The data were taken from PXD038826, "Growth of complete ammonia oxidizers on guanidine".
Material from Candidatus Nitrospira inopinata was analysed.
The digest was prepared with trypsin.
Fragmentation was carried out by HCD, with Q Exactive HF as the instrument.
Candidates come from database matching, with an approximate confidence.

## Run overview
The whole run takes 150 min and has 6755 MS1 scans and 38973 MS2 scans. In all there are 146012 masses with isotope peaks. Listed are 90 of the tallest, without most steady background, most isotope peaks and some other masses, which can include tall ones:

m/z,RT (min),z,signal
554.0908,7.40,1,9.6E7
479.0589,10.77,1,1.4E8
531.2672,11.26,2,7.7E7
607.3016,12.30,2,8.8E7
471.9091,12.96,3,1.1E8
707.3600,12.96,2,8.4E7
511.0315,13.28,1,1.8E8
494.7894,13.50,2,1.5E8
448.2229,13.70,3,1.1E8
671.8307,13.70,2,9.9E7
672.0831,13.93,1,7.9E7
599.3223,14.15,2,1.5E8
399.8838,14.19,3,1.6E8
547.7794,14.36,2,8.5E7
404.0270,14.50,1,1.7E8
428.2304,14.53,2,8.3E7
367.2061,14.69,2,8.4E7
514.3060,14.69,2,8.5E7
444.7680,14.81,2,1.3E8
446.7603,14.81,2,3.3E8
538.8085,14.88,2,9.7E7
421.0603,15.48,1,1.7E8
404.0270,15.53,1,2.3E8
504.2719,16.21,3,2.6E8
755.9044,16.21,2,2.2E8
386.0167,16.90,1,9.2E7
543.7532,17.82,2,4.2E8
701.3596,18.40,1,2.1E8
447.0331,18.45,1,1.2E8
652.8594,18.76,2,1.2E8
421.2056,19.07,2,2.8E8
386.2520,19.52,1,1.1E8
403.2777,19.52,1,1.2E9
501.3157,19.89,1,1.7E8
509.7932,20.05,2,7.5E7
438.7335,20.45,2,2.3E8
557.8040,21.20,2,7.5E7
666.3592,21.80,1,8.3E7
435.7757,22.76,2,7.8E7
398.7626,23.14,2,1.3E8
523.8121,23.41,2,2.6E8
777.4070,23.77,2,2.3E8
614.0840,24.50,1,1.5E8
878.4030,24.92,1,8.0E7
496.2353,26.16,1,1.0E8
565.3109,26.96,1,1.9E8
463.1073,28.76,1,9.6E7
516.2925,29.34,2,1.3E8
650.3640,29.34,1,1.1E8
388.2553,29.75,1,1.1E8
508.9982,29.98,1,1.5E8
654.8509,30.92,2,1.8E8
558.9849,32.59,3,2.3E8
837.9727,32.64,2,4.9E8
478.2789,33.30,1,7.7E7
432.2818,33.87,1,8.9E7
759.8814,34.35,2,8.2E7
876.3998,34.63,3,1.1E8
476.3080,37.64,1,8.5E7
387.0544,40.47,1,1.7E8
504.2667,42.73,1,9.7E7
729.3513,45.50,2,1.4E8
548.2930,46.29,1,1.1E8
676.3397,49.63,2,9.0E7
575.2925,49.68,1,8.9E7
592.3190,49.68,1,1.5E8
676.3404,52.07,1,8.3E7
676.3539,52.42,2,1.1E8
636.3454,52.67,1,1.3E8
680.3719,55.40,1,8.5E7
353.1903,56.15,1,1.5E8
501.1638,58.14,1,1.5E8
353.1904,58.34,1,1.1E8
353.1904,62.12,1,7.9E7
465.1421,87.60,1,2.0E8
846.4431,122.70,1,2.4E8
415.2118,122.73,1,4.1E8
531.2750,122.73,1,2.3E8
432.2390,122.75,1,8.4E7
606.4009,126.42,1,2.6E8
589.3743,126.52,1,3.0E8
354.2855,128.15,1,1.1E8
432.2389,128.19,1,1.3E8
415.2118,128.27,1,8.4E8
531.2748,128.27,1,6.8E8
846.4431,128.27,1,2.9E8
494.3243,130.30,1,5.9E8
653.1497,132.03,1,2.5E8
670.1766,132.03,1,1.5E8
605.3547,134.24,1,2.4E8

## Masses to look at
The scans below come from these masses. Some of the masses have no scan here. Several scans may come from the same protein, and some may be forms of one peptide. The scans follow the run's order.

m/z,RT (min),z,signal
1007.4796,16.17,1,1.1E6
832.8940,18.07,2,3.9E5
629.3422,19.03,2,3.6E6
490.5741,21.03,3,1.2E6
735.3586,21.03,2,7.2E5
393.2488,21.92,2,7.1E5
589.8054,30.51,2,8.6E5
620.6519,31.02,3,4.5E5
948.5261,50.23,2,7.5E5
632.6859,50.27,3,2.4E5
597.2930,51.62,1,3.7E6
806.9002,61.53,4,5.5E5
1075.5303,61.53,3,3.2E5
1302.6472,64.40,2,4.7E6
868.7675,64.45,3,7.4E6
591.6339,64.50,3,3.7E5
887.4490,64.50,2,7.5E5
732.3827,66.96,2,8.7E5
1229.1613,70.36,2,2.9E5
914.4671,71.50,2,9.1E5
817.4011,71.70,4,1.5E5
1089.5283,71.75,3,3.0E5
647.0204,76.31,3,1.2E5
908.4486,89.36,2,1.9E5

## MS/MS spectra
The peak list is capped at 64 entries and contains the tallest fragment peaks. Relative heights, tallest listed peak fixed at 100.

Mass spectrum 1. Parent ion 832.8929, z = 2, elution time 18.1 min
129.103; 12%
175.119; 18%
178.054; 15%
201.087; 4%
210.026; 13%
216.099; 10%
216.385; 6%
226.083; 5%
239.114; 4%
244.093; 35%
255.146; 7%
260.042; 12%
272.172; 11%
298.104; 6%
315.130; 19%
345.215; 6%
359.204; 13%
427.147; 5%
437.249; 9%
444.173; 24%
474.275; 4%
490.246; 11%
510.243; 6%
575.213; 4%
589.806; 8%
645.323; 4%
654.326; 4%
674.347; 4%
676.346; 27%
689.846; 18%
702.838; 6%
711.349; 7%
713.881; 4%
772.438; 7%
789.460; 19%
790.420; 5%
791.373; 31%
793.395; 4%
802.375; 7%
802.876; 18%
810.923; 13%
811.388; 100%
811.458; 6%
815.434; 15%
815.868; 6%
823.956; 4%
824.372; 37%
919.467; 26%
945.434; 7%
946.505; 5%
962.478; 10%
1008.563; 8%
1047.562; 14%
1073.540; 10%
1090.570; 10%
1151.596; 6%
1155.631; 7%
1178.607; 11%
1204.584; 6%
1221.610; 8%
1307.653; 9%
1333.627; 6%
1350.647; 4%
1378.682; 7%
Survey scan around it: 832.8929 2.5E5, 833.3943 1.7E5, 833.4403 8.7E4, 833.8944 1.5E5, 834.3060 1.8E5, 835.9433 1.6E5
What it could be:
  NEAEMK(carb)KDSVMSPR	moderate
  NEAEMKK(carb)DSVMSPR	very weak
What each peak is (first sequence): y1 = 175.119, EA internal = 201.087, a2 = 216.099, b2-18 = 226.083, b2 = 244.093, y2-17 = 255.146, y2 = 272.172, b3-17 = 298.104, b3 = 315.130, y3 = 359.204, b4-17 = 427.147, b4 = 444.173, y4 = 490.246, b5 = 575.213, y6 = 676.346, y12-17^2 = 702.838, y12^2 = 711.349, y7 = 791.373, precursor-17^2 = 824.372, y8 = 919.467, y9-17 = 1073.540, y9 = 1090.570, y10-17 = 1204.584, y10 = 1221.610, y11-17 = 1333.627, y11 = 1350.647

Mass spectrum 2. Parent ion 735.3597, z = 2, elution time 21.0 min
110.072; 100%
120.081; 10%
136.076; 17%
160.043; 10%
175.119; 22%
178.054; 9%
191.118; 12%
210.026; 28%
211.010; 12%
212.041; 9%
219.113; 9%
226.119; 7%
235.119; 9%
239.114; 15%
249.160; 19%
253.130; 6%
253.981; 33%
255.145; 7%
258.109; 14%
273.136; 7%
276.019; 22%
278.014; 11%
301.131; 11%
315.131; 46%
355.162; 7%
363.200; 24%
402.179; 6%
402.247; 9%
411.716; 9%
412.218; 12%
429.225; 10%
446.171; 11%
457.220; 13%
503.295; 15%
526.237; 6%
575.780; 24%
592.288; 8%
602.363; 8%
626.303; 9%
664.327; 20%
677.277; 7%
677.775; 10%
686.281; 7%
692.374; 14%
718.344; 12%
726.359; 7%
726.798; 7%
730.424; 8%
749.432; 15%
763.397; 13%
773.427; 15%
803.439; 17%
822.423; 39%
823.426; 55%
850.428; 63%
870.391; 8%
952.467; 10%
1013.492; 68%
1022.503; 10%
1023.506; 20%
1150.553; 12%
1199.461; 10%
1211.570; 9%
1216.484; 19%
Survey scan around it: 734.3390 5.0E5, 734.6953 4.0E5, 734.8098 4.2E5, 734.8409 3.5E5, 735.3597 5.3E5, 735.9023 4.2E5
What it could be:
  AFTHYSVSVDSTR	very strong
What each peak is: imm. H = 110.072, imm. F = 120.081, imm. Y = 136.076, y1 = 175.119, a2 = 191.118, b2 = 219.113, y3 = 363.200, THY internal = 402.179, a4 = 429.225, b4 = 457.220, y10^2 = 575.780, y11^2 = 626.303, y6 = 664.327, y7 = 763.397, y8 = 850.428, y9 = 1013.492, y10 = 1150.553

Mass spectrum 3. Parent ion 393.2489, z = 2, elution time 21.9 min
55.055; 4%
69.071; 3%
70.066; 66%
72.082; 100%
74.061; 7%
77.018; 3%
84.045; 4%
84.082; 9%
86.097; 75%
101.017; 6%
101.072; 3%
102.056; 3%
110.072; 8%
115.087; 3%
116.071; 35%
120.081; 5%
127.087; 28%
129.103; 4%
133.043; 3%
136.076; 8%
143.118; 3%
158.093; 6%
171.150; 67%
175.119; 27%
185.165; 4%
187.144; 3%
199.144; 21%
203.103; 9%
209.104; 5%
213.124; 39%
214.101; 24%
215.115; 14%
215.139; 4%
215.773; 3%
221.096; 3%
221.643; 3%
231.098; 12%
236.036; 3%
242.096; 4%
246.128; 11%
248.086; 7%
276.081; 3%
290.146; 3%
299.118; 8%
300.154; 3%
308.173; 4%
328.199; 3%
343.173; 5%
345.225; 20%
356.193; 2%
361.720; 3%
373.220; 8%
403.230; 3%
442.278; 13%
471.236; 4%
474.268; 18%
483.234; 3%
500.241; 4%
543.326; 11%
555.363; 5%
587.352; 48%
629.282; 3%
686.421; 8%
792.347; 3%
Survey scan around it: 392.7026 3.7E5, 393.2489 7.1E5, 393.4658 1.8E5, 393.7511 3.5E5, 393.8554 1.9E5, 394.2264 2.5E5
What it could be:
  VVIEGIR	strong
What each peak is: imm. V = 72.082, imm. E-18 = 84.045, imm. L/I = 86.097, imm. E = 102.056, y1-17 = 158.093, a2 = 171.150, y1 = 175.119, b2 = 199.144, IEG internal = 300.154, y3-17 = 328.199, y3 = 345.225, y4 = 474.268, y5 = 587.352, y6 = 686.421

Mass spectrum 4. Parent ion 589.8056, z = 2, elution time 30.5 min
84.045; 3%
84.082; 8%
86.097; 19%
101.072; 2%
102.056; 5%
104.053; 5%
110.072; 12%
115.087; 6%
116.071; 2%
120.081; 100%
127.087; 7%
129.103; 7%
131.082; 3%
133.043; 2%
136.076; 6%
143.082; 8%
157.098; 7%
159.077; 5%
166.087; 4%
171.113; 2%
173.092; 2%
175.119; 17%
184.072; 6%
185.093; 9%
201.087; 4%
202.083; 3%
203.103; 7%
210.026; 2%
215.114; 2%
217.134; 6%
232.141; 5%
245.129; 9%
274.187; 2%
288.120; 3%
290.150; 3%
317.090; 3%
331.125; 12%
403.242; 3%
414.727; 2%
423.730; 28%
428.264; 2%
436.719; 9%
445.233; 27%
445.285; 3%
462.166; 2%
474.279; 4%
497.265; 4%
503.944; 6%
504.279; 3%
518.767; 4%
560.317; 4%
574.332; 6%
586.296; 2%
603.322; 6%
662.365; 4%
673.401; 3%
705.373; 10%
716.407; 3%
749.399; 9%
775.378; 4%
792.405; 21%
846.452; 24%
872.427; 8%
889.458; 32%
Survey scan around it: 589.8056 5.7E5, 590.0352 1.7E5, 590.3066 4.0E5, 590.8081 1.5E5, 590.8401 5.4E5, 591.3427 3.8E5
What it could be:
  AAFPSMEK(carb)VR	strong
What each peak is: imm. E-18 = 84.045, imm. E = 102.056, imm. M = 104.053, a2 = 115.087, imm. F = 120.081, b2 = 143.082, PS-28 internal = 157.098, y1 = 175.119, PS internal = 185.093, FP-28 internal = 217.134, FP internal = 245.129, y2 = 274.187, b3 = 290.150, y3-17 = 428.264, y7-17^2 = 436.719, y7^2 = 445.233, y3 = 445.285, y8^2 = 518.767, y4 = 574.332, y5 = 705.373, y6-17 = 775.378, y6 = 792.405, y7-17 = 872.427, y7 = 889.458

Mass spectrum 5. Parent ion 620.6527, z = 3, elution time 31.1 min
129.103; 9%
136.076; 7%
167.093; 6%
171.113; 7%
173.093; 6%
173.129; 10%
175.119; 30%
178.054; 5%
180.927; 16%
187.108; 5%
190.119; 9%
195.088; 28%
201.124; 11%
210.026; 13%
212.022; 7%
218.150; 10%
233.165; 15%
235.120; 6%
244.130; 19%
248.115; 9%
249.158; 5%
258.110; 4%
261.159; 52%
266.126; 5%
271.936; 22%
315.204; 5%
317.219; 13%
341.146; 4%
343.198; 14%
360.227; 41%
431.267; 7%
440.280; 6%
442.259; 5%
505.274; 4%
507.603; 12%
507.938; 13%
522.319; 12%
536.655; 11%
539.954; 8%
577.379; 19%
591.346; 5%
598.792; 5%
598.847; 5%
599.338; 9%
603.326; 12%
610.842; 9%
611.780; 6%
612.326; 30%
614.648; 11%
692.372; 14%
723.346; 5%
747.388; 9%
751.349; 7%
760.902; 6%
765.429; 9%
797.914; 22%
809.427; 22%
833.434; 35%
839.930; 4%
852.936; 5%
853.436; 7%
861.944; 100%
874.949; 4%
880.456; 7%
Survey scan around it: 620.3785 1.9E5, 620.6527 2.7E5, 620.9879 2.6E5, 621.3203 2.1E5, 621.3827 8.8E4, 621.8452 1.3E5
What it could be:
  HGATSGEALRDFLTTQR	very strong
What each peak is: a2 = 167.093, y1 = 175.119, b2 = 195.088, b3-18 = 248.115, GEA internal = 258.110, b3 = 266.126, y4 = 505.274, y10^2 = 610.842, precursor-18^3 = 614.648, y13^2 = 747.388, y6 = 765.429, y14^2 = 797.914, y15^2 = 833.434, y16-18^2 = 852.936, y16-17^2 = 853.436, y16^2 = 861.944, y7 = 880.456

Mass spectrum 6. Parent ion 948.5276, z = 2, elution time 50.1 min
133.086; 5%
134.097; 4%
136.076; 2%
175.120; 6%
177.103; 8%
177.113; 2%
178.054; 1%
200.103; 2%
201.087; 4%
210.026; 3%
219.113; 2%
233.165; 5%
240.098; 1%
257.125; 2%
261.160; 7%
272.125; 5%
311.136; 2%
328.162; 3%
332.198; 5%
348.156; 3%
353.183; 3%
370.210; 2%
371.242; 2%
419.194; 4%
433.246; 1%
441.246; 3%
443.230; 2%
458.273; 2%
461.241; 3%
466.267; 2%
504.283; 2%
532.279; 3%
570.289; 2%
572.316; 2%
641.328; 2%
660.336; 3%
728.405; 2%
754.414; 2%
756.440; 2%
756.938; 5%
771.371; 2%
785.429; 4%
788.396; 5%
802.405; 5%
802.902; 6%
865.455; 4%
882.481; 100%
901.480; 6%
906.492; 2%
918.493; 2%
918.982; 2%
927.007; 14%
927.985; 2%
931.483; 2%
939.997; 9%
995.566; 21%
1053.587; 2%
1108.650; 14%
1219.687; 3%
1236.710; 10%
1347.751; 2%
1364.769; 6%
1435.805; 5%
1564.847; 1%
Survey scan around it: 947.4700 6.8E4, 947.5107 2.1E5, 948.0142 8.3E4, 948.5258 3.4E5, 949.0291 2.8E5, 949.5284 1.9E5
What it could be:
  LFAEAQQLIPGGVNSPVR	very strong
What each peak is: y1 = 175.120, AQ internal = 200.103, AE internal = 201.087, FA internal = 219.113, a2 = 233.165, QQ internal = 257.125, b2 = 261.160, AEA internal = 272.125, AQQ internal = 328.162, b3 = 332.198, FAE internal = 348.156, QQL internal = 370.210, y3 = 371.242, FAEA internal = 419.194, a4 = 433.246, y4-17 = 441.246, b4-18 = 443.230, y4 = 458.273, b4 = 461.241, a5 = 504.283, b5 = 532.279, y5 = 572.316, b6 = 660.336, y7 = 728.405, b7-17 = 771.371, y8 = 785.429, b7 = 788.396, y9-17 = 865.455, y9 = 882.481, b8 = 901.480, y10 = 995.566, y11 = 1108.650, y12-17 = 1219.687, y12 = 1236.710, y13-17 = 1347.751, y13 = 1364.769, y14 = 1435.805, y15 = 1564.847

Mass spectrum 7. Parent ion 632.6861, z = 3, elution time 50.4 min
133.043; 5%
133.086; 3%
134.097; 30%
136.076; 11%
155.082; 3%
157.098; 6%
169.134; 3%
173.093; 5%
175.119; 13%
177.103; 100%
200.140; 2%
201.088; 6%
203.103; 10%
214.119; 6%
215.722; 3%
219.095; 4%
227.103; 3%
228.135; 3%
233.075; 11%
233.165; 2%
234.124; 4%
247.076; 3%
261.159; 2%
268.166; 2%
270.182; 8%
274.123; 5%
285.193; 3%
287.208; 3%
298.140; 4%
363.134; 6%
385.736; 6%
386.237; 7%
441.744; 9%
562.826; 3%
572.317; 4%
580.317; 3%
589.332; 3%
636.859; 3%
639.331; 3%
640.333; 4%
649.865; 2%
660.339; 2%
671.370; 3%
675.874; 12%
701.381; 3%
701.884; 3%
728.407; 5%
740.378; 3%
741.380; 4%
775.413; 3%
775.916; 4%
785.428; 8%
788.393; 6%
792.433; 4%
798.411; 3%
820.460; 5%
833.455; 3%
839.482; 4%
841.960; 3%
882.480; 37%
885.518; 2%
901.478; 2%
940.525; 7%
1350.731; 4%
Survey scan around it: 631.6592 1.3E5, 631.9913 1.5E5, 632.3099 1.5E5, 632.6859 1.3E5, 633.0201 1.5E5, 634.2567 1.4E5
Same neutral mass as scan 6, in a different charge state and at about the same time. Recurring here: that scan's b6, b7, b8, y1, y5, y7, y8 and y9.
What it could be:
  LFAEAQQLIPGGVNSPVR	very strong
What each peak is: y1 = 175.119, GGV internal = 214.119, a2 = 233.165, b2 = 261.159, IPG internal = 268.166, y9^2 = 441.744, y5 = 572.317, b6 = 660.339, y7 = 728.407, y8 = 785.428, b7 = 788.393, y9 = 882.480, b8 = 901.478

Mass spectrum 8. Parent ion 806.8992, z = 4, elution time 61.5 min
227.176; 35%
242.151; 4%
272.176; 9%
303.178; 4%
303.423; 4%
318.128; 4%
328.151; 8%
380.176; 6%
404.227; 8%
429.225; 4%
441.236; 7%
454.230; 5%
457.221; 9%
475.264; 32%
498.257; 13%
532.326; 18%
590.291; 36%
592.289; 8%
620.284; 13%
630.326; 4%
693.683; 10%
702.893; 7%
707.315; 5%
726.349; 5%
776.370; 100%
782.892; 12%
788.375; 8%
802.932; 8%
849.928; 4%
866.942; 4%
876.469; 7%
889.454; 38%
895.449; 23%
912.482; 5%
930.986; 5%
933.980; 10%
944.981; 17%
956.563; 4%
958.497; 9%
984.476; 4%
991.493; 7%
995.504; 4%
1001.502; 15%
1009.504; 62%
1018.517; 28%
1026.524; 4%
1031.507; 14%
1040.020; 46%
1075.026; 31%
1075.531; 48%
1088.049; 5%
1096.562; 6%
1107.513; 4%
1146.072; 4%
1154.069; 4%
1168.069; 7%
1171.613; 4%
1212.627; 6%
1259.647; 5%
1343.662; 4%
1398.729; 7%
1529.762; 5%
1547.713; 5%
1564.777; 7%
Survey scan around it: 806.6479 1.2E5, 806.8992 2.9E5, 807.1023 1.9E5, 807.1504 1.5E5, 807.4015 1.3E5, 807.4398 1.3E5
What it could be:
  AFTHYSVSVDSTRIPAGVEMWIWDATQR at M+1	very strong
What each peak is: y2 = 303.178, MW internal = 318.128, y6-17^2 = 380.176, y3 = 404.227, a4 = 429.225, PAGVE internal = 454.230, b4 = 457.221, y4 = 475.264, y5 = 590.291, a5 = 592.289, b5 = 620.284, b18^3 = 630.326, b6 = 707.315, b13^2 = 726.349, y6 = 776.370, b14^2 = 782.892, b7-18 = 788.375, b16^2 = 866.942, y7 = 889.454, b17^2 = 895.449, b18^2 = 944.981, b19^2 = 1009.504, b20^2 = 1075.026, y8 = 1075.531, b10 = 1107.513, b21^2 = 1168.069, b14 = 1564.777

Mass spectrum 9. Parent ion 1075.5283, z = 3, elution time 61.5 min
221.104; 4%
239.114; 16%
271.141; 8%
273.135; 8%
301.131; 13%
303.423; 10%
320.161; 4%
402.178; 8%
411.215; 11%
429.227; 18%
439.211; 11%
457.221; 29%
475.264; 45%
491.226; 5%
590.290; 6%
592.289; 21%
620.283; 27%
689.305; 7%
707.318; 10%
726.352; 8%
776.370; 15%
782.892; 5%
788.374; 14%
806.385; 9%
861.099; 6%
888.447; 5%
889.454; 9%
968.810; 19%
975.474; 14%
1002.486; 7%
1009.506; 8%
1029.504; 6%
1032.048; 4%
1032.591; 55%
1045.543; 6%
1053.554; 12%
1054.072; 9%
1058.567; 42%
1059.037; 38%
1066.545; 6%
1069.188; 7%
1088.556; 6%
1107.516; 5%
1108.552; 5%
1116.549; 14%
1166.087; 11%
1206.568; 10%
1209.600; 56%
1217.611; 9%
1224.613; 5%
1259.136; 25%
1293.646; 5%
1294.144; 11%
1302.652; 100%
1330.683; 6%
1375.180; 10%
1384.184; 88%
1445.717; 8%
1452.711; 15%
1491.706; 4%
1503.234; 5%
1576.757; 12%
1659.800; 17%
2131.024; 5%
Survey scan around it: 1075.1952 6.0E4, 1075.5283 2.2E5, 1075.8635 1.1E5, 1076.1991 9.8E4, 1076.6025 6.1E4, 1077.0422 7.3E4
What it could be:
  AFTHYSVSVDSTRIPAGVEMWIWDATQR at M+1	very strong
What each peak is: TH-18 internal = 221.104, TH internal = 239.114, HY-28 internal = 273.135, HY internal = 301.131, b3 = 320.161, THY internal = 402.178, a4 = 429.227, b4-18 = 439.211, b4 = 457.221, y4 = 475.264, y5 = 590.290, a5 = 592.289, b5 = 620.283, b6-18 = 689.305, b6 = 707.318, b13^2 = 726.352, y6 = 776.370, b14^2 = 782.892, b7-18 = 788.374, b7 = 806.385, y7 = 889.454, y25^3 = 968.810, b19^2 = 1009.506, y18^2 = 1059.037, precursor-18^3 = 1069.188, b10 = 1107.516, y19^2 = 1116.549, y20^2 = 1166.087, y9 = 1206.568, y21^2 = 1209.600, b22^2 = 1224.613, y22^2 = 1259.136, y23-18^2 = 1293.646, y23-17^2 = 1294.144, y23^2 = 1302.652, y24^2 = 1384.184, y25^2 = 1452.711, y12 = 1491.706, y26^2 = 1503.234, y27^2 = 1576.757, y14 = 1659.800, b20-18 = 2131.024

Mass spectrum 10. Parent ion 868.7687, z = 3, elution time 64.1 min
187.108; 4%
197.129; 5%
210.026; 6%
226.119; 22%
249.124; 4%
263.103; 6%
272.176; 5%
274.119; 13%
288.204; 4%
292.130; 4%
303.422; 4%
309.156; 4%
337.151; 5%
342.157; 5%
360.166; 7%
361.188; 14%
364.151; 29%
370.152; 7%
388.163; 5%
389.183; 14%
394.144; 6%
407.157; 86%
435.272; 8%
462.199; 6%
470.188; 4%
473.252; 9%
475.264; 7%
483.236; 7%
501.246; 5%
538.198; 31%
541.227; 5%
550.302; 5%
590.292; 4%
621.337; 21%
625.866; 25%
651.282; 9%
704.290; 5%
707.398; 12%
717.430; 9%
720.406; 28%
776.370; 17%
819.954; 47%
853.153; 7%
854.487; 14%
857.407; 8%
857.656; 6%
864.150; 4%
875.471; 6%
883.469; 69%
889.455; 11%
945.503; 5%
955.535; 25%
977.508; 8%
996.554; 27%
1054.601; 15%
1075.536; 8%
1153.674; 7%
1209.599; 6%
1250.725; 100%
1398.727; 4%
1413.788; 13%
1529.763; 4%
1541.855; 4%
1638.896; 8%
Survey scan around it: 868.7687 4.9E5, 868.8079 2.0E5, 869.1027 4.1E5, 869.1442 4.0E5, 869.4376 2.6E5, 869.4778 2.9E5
What it could be:
  SVSVDSTRIPAGVEMWIWDATQR	strong
What each peak is: b2 = 187.108, b9^2 = 473.252, y4 = 475.264, y5 = 590.292, y6 = 776.370, y7 = 889.455, b9 = 945.503, y8 = 1075.536, y21^2 = 1209.599, b14 = 1398.727, b15 = 1529.763

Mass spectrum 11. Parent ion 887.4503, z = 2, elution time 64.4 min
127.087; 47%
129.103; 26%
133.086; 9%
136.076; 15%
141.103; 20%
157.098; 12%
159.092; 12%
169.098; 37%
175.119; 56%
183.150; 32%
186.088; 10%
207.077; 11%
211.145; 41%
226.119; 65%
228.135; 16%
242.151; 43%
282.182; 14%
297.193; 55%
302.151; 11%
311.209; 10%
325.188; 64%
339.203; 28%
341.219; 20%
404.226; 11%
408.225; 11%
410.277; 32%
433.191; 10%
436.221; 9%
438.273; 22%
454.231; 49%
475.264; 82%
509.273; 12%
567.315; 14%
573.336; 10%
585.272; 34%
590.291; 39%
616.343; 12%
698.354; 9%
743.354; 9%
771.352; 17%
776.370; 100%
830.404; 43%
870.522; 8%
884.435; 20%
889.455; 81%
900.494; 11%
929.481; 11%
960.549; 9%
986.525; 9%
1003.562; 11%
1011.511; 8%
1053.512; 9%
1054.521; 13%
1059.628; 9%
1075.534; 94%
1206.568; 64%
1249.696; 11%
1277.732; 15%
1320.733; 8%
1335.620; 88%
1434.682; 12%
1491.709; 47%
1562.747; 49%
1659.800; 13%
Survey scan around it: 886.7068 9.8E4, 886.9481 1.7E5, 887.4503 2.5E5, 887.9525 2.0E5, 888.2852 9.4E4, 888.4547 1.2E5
What it could be:
  IPAGVEMWIWDATQR at M+1	very strong
What each peak is: GV-28 internal = 129.103, PA-28 internal = 141.103, GV internal = 157.098, imm. W = 159.092, PA internal = 169.098, y1 = 175.119, a2 = 183.150, b2 = 211.145, PAG internal = 226.119, AGV internal = 228.135, b3 = 282.182, a4 = 311.209, PAGV internal = 325.188, b4 = 339.203, y3 = 404.226, a5 = 410.277, b5 = 438.273, PAGVE internal = 454.231, y4 = 475.264, b6 = 567.315, PAGVEM internal = 585.272, y5 = 590.291, b7 = 698.354, y6 = 776.370, y14^2 = 830.404, b8 = 884.435, y7 = 889.455, y8 = 1075.534, y9 = 1206.568, y10 = 1335.620, y11 = 1434.682, y12 = 1491.709, y13 = 1562.747, y14 = 1659.800

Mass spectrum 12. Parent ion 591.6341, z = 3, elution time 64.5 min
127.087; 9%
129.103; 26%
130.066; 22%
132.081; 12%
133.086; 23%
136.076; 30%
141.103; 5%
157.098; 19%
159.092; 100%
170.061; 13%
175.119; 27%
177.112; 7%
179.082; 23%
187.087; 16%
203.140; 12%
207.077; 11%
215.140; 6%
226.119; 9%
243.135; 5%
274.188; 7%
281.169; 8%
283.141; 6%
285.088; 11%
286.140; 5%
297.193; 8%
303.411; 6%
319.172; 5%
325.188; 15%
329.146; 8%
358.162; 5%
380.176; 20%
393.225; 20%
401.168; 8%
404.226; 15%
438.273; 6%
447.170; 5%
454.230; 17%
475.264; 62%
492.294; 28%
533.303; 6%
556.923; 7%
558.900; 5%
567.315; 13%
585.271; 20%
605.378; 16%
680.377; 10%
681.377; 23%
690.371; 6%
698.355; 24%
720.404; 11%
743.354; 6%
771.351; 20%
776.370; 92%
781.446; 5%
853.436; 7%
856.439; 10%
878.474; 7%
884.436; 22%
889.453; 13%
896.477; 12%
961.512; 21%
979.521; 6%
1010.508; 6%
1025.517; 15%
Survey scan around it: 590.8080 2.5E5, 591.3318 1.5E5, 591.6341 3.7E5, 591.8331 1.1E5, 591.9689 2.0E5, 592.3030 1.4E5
Against scan 10, this peptide measures about 831.40 Da lighter. The peaks in common include that scan's y4, y6 and y7. Shifted by that mass: scan 10's b14 to 567.315 (b6 here), b15 to 698.355 (b7 here).
What it could be:
  IPAGVEMWIWDATQR	very strong
What each peak is: imm. W = 159.092, y1 = 175.119, PAG internal = 226.119, GVE internal = 286.140, PAGV internal = 325.188, y6-17^2 = 380.176, y3 = 404.226, b5 = 438.273, EMW internal = 447.170, PAGVE internal = 454.230, y4 = 475.264, b6 = 567.315, PAGVEM internal = 585.271, b7 = 698.355, y6 = 776.370, a8 = 856.439, b8 = 884.436, y7 = 889.453

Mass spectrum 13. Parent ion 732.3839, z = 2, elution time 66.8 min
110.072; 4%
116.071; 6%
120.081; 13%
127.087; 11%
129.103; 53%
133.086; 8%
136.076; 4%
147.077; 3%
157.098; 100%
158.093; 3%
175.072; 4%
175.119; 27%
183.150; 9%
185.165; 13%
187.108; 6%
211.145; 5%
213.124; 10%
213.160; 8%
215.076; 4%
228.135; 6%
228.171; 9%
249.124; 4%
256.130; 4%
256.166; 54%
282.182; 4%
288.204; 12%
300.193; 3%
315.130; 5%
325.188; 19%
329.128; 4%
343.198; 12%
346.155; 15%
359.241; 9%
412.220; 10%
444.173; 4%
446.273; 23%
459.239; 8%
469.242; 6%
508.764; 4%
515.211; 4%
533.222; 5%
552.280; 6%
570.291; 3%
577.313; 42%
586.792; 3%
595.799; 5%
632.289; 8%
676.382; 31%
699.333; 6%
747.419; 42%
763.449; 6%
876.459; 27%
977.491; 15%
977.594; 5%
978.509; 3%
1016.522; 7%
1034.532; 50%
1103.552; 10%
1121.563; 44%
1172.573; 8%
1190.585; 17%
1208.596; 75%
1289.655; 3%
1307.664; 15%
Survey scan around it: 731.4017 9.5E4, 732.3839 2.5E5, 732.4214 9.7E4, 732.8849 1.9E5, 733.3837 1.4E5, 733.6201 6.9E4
What it could be:
  (carb)-LVSSGTEAVMSAIR	strong
What each peak is: a1 = 129.103, SS-28 internal = 147.077, b1 = 157.098, y1-17 = 158.093, SS internal = 175.072, y1 = 175.119, VS internal = 187.108, a2 = 228.171, b2 = 256.166, y2 = 288.204, b3-18 = 325.188, b3 = 343.198, y3 = 359.241, b4-18 = 412.220, y4 = 446.273, b5-18 = 469.242, y10-18^2 = 508.764, y11-18^2 = 552.280, b6-18 = 570.291, y5 = 577.313, y12-18^2 = 595.799, y6 = 676.382, b7-18 = 699.333, y7 = 747.419, y8 = 876.459, y10-18 = 1016.522, y10 = 1034.532, y11-18 = 1103.552, y11 = 1121.563, y12-18 = 1190.585, y12 = 1208.596, y13 = 1307.664

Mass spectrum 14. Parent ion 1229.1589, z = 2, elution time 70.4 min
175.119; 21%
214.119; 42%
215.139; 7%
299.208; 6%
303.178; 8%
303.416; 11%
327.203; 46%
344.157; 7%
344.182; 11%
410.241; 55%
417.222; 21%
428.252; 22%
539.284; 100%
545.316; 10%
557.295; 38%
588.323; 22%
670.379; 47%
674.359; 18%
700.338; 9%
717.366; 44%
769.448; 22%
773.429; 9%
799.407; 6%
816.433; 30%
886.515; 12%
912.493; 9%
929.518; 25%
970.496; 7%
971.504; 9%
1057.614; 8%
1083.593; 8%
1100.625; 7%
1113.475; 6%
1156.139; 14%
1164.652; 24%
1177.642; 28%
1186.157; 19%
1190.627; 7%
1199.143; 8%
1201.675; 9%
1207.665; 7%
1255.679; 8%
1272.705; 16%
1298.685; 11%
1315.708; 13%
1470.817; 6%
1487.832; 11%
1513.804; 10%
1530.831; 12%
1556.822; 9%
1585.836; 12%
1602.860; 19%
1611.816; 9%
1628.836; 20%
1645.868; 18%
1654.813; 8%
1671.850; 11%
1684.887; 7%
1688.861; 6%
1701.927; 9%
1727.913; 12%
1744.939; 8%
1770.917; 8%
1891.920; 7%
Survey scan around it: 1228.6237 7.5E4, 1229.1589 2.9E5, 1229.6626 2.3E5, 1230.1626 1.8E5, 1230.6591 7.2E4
What it could be: unknown

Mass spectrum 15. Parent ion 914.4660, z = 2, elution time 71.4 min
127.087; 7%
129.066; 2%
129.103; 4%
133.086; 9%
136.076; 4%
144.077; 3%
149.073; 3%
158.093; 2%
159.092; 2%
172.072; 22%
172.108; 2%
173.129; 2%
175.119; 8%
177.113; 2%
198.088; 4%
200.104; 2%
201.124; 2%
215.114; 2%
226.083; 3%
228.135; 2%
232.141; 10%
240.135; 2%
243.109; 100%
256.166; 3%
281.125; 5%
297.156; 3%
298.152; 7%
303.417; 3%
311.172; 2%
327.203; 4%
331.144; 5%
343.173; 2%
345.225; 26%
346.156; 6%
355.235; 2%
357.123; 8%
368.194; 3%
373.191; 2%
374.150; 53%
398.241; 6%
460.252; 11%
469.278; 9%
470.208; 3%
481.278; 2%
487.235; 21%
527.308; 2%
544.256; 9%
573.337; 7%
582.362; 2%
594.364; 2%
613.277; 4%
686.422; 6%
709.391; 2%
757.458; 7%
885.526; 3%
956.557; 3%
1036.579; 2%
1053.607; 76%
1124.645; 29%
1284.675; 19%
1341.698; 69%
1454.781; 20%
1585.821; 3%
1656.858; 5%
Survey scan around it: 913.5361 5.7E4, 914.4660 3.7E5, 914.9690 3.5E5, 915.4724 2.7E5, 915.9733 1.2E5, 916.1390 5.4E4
What it could be:
  (carb)-QAMLGC(cam)APAQALLDLGR	strong
What each peak is: a1 = 144.077, y1-17 = 158.093, b1 = 172.072, AQ-28 internal = 172.108, y1 = 175.119, AQ internal = 200.104, a2 = 215.114, b2-17 = 226.083, y2 = 232.141, APA internal = 240.135, b2 = 243.109, PAQ internal = 297.156, LGC(cam) internal = 331.144, y3 = 345.225, a3 = 346.156, b3-17 = 357.123, APAQ internal = 368.194, AMLG internal = 373.191, b3 = 374.150, y4 = 460.252, b4-17 = 470.208, PAQAL internal = 481.278, b4 = 487.235, y10^2 = 527.308, b5 = 544.256, y5 = 573.337, PAQALL internal = 594.364, y6 = 686.422, y7 = 757.458, y9 = 956.557, y10-17 = 1036.579, y10 = 1053.607, y11 = 1124.645, y12 = 1284.675, y13 = 1341.698, y14 = 1454.781, y15 = 1585.821, y16 = 1656.858

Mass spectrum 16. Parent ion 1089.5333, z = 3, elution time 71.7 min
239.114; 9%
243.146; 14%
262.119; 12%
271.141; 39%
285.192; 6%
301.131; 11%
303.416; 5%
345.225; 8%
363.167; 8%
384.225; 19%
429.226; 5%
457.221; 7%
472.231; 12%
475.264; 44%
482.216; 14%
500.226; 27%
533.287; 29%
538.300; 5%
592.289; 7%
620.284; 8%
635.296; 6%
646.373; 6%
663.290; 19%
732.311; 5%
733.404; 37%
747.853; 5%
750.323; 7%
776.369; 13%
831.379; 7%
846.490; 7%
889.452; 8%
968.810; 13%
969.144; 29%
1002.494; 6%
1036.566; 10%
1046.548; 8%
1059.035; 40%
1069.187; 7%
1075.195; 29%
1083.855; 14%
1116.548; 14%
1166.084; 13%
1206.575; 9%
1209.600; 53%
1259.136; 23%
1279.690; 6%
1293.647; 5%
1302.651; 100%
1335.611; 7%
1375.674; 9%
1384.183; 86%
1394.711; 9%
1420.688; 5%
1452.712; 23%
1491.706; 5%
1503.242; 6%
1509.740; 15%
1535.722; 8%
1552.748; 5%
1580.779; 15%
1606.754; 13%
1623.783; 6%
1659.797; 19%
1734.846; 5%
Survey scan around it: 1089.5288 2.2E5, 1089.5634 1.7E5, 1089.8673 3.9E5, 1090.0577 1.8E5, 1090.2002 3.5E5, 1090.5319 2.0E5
Compared with scan 10, this peptide measures about 662.29 Da heavier. The peaks in common include scan 10's y4, y6, y7 and y21^2.
What it could be:
  (carb)-AFTHYSVSVDSTRIPAGVEMWIWDATQR	strong
What each peak is: TH internal = 239.114, b2 = 262.119, HY internal = 301.131, b3 = 363.167, a4 = 472.231, y4 = 475.264, b4-18 = 482.216, b4 = 500.226, a5 = 635.296, b5 = 663.290, b6-18 = 732.311, b13^2 = 747.853, b6 = 750.323, y6 = 776.369, b7-18 = 831.379, y7 = 889.452, y25^3 = 968.810, y25^3 isotope = 969.144, y26^3 = 1002.494, y18^2 = 1059.035, precursor-17^3 = 1083.855, y19^2 = 1116.548, y20^2 = 1166.084, y9 = 1206.575, y21^2 = 1209.600, y22^2 = 1259.136, y23-18^2 = 1293.647, y23^2 = 1302.651, y10 = 1335.611, y24-17^2 = 1375.674, y24^2 = 1384.183, y25^2 = 1452.712, y12 = 1491.706, y26^2 = 1503.242, y14 = 1659.797

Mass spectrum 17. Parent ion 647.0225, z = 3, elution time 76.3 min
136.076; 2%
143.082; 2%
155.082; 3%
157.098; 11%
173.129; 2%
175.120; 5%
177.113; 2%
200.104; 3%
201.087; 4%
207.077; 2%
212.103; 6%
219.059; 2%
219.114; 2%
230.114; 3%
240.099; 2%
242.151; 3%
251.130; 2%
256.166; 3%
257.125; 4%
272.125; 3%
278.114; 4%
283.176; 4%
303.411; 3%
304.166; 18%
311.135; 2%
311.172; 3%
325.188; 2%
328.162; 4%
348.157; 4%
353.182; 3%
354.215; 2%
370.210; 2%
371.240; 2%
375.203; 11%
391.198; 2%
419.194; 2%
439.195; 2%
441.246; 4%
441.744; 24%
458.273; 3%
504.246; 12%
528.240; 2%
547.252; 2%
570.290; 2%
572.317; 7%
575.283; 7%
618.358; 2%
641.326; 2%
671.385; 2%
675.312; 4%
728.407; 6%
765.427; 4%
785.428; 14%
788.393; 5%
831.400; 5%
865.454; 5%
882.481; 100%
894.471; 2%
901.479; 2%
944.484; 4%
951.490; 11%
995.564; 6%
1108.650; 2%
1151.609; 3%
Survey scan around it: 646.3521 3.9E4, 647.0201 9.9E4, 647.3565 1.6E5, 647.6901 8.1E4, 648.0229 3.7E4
Against scan 6, the neutral mass is about 43.01 Da heavier. The peaks in common include that scan's y3, y4, y5, y7, y8, y9, y10 and y11. Moved by the same mass: scan 6's b2 to 304.166, b3 to 375.203, b4 to 504.246, b5 to 575.283, b7 to 831.400.
What it could be:
  (carb)-LFAEAQQLIPGGVNSPVR	strong
What each peak is: PG internal = 155.082, b1 = 157.098, y1 = 175.120, AQ internal = 200.104, AE internal = 201.087, PGG internal = 212.103, FA internal = 219.114, QL internal = 242.151, QQ internal = 257.125, AEA internal = 272.125, b2 = 304.166, PGGV internal = 311.172, IPGG internal = 325.188, AQQ internal = 328.162, FAE internal = 348.157, y3-17 = 354.215, QQL internal = 370.210, y3 = 371.240, b3 = 375.203, FAEA internal = 419.194, y4-17 = 441.246, y9^2 = 441.744, y4 = 458.273, b4 = 504.246, y5 = 572.317, b5 = 575.283, y6 = 671.385, y7 = 728.407, y8 = 785.428, b7 = 831.400, y9-17 = 865.454, y9 = 882.481, b8 = 944.484, y10 = 995.564, y11 = 1108.650

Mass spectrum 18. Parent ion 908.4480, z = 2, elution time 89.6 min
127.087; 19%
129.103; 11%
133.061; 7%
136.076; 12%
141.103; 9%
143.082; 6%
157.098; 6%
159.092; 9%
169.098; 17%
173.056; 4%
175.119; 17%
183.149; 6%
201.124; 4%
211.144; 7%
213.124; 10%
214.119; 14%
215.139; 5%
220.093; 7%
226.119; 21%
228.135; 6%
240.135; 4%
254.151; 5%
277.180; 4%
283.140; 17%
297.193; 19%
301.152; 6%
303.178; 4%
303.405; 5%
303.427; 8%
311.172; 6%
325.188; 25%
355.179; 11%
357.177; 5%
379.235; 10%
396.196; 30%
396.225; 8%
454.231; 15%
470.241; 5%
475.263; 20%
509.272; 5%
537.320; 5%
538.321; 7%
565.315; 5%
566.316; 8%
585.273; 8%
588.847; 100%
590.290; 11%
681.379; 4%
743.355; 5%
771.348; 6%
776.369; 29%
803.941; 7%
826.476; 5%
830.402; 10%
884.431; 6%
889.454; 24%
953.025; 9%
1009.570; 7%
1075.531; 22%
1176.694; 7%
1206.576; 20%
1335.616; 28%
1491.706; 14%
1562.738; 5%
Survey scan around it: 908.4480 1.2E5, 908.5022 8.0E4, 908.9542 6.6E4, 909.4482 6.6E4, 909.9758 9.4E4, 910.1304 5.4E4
Relative to scan 12, the neutral mass is about 43.00 Da heavier. Recurring here: scan 12's y1, y4, y6 and y7.
What it could be:
  (carb)-IPAGVEMWIWDATQR	strong
What each peak is: a1 = 129.103, b1 = 157.098, imm. W = 159.092, y1 = 175.119, PAG internal = 226.119, AGV internal = 228.135, b2 = 254.151, ATQ-18 internal = 283.140, a3 = 297.193, ATQ internal = 301.152, y2 = 303.178, b3 = 325.188, AGVE internal = 357.177, PAGVE internal = 454.231, y4 = 475.263, PAGVEM internal = 585.273, y5 = 590.290, y6 = 776.369, y14^2 = 830.402, y7 = 889.454, y8 = 1075.531, y9 = 1206.576, y10 = 1335.616, y12 = 1491.706, y13 = 1562.738

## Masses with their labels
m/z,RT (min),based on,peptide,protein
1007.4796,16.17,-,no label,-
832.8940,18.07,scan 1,NEAEMK(carb)KDSVMSPR (site uncertain),CRISPR-associated protein Csd2 (A0A0S4KSV4)
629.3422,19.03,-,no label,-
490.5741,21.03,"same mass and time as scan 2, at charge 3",AFTHYSVSVDSTR,CRISPR-associated protein Csd2 (A0A0S4KSV4)
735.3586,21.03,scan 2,AFTHYSVSVDSTR,CRISPR-associated protein Csd2 (A0A0S4KSV4)
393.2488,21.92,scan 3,VVIEGIR,Putative Extracellular ligand-binding receptor (A0A0S4KYZ5)
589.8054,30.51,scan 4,AAFPSMEK(carb)VR,hemL
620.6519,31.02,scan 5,HGATSGEALRDFLTTQR,Putative Extracellular ligand-binding receptor (A0A0S4KYZ5)
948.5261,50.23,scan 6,LFAEAQQLIPGGVNSPVR,hemL
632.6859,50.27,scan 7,LFAEAQQLIPGGVNSPVR,hemL
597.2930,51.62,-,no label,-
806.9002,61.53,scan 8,AFTHYSVSVDSTRIPAGVEMWIWDATQR at M+1,CRISPR-associated protein Csd2 (A0A0S4KSV4)
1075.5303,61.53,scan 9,AFTHYSVSVDSTRIPAGVEMWIWDATQR at M+1,CRISPR-associated protein Csd2 (A0A0S4KSV4)
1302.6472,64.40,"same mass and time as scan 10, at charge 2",SVSVDSTRIPAGVEMWIWDATQR,CRISPR-associated protein Csd2 (A0A0S4KSV4)
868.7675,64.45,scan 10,SVSVDSTRIPAGVEMWIWDATQR,CRISPR-associated protein Csd2 (A0A0S4KSV4)
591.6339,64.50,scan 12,IPAGVEMWIWDATQR,CRISPR-associated protein Csd2 (A0A0S4KSV4)
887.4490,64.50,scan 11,IPAGVEMWIWDATQR at M+1,CRISPR-associated protein Csd2 (A0A0S4KSV4)
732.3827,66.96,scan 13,(carb)-LVSSGTEAVMSAIR,hemL
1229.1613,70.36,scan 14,no label,-
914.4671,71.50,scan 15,(carb)-QAMLGC(cam)APAQALLDLGR,CRISPR-associated protein Csd2 (A0A0S4KSV4)
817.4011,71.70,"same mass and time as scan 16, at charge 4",(carb)-AFTHYSVSVDSTRIPAGVEMWIWDATQR,CRISPR-associated protein Csd2 (A0A0S4KSV4)
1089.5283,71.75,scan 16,(carb)-AFTHYSVSVDSTRIPAGVEMWIWDATQR,CRISPR-associated protein Csd2 (A0A0S4KSV4)
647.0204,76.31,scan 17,(carb)-LFAEAQQLIPGGVNSPVR,hemL
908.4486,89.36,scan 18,(carb)-IPAGVEMWIWDATQR,CRISPR-associated protein Csd2 (A0A0S4KSV4)

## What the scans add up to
- Scans 1, 2, 8, 9, 10, 11, 12, 15, 16 and 18: 6 peptides of CRISPR-associated protein Csd2 (NITINOP_2581, A0A0S4KSV4, Candidatus Nitrospira). These scans cover residues 261-277 and 284-325 of its 332 residues.
- Scans 3 and 5: 2 peptides of Putative Extracellular ligand-binding receptor (NITINOP_1942, A0A0S4KYZ5, Candidatus Nitrospira). These scans cover residues 597-620 of its 655 residues.
- Scans 4, 6, 7, 13 and 17: 3 peptides of Glutamate-1-semialdehyde 2,1-aminomutase (hemL, A0A0S4KPV0, Candidatus Nitrospira). These scans cover residues 36-53 and 130-153 of its 454 residues.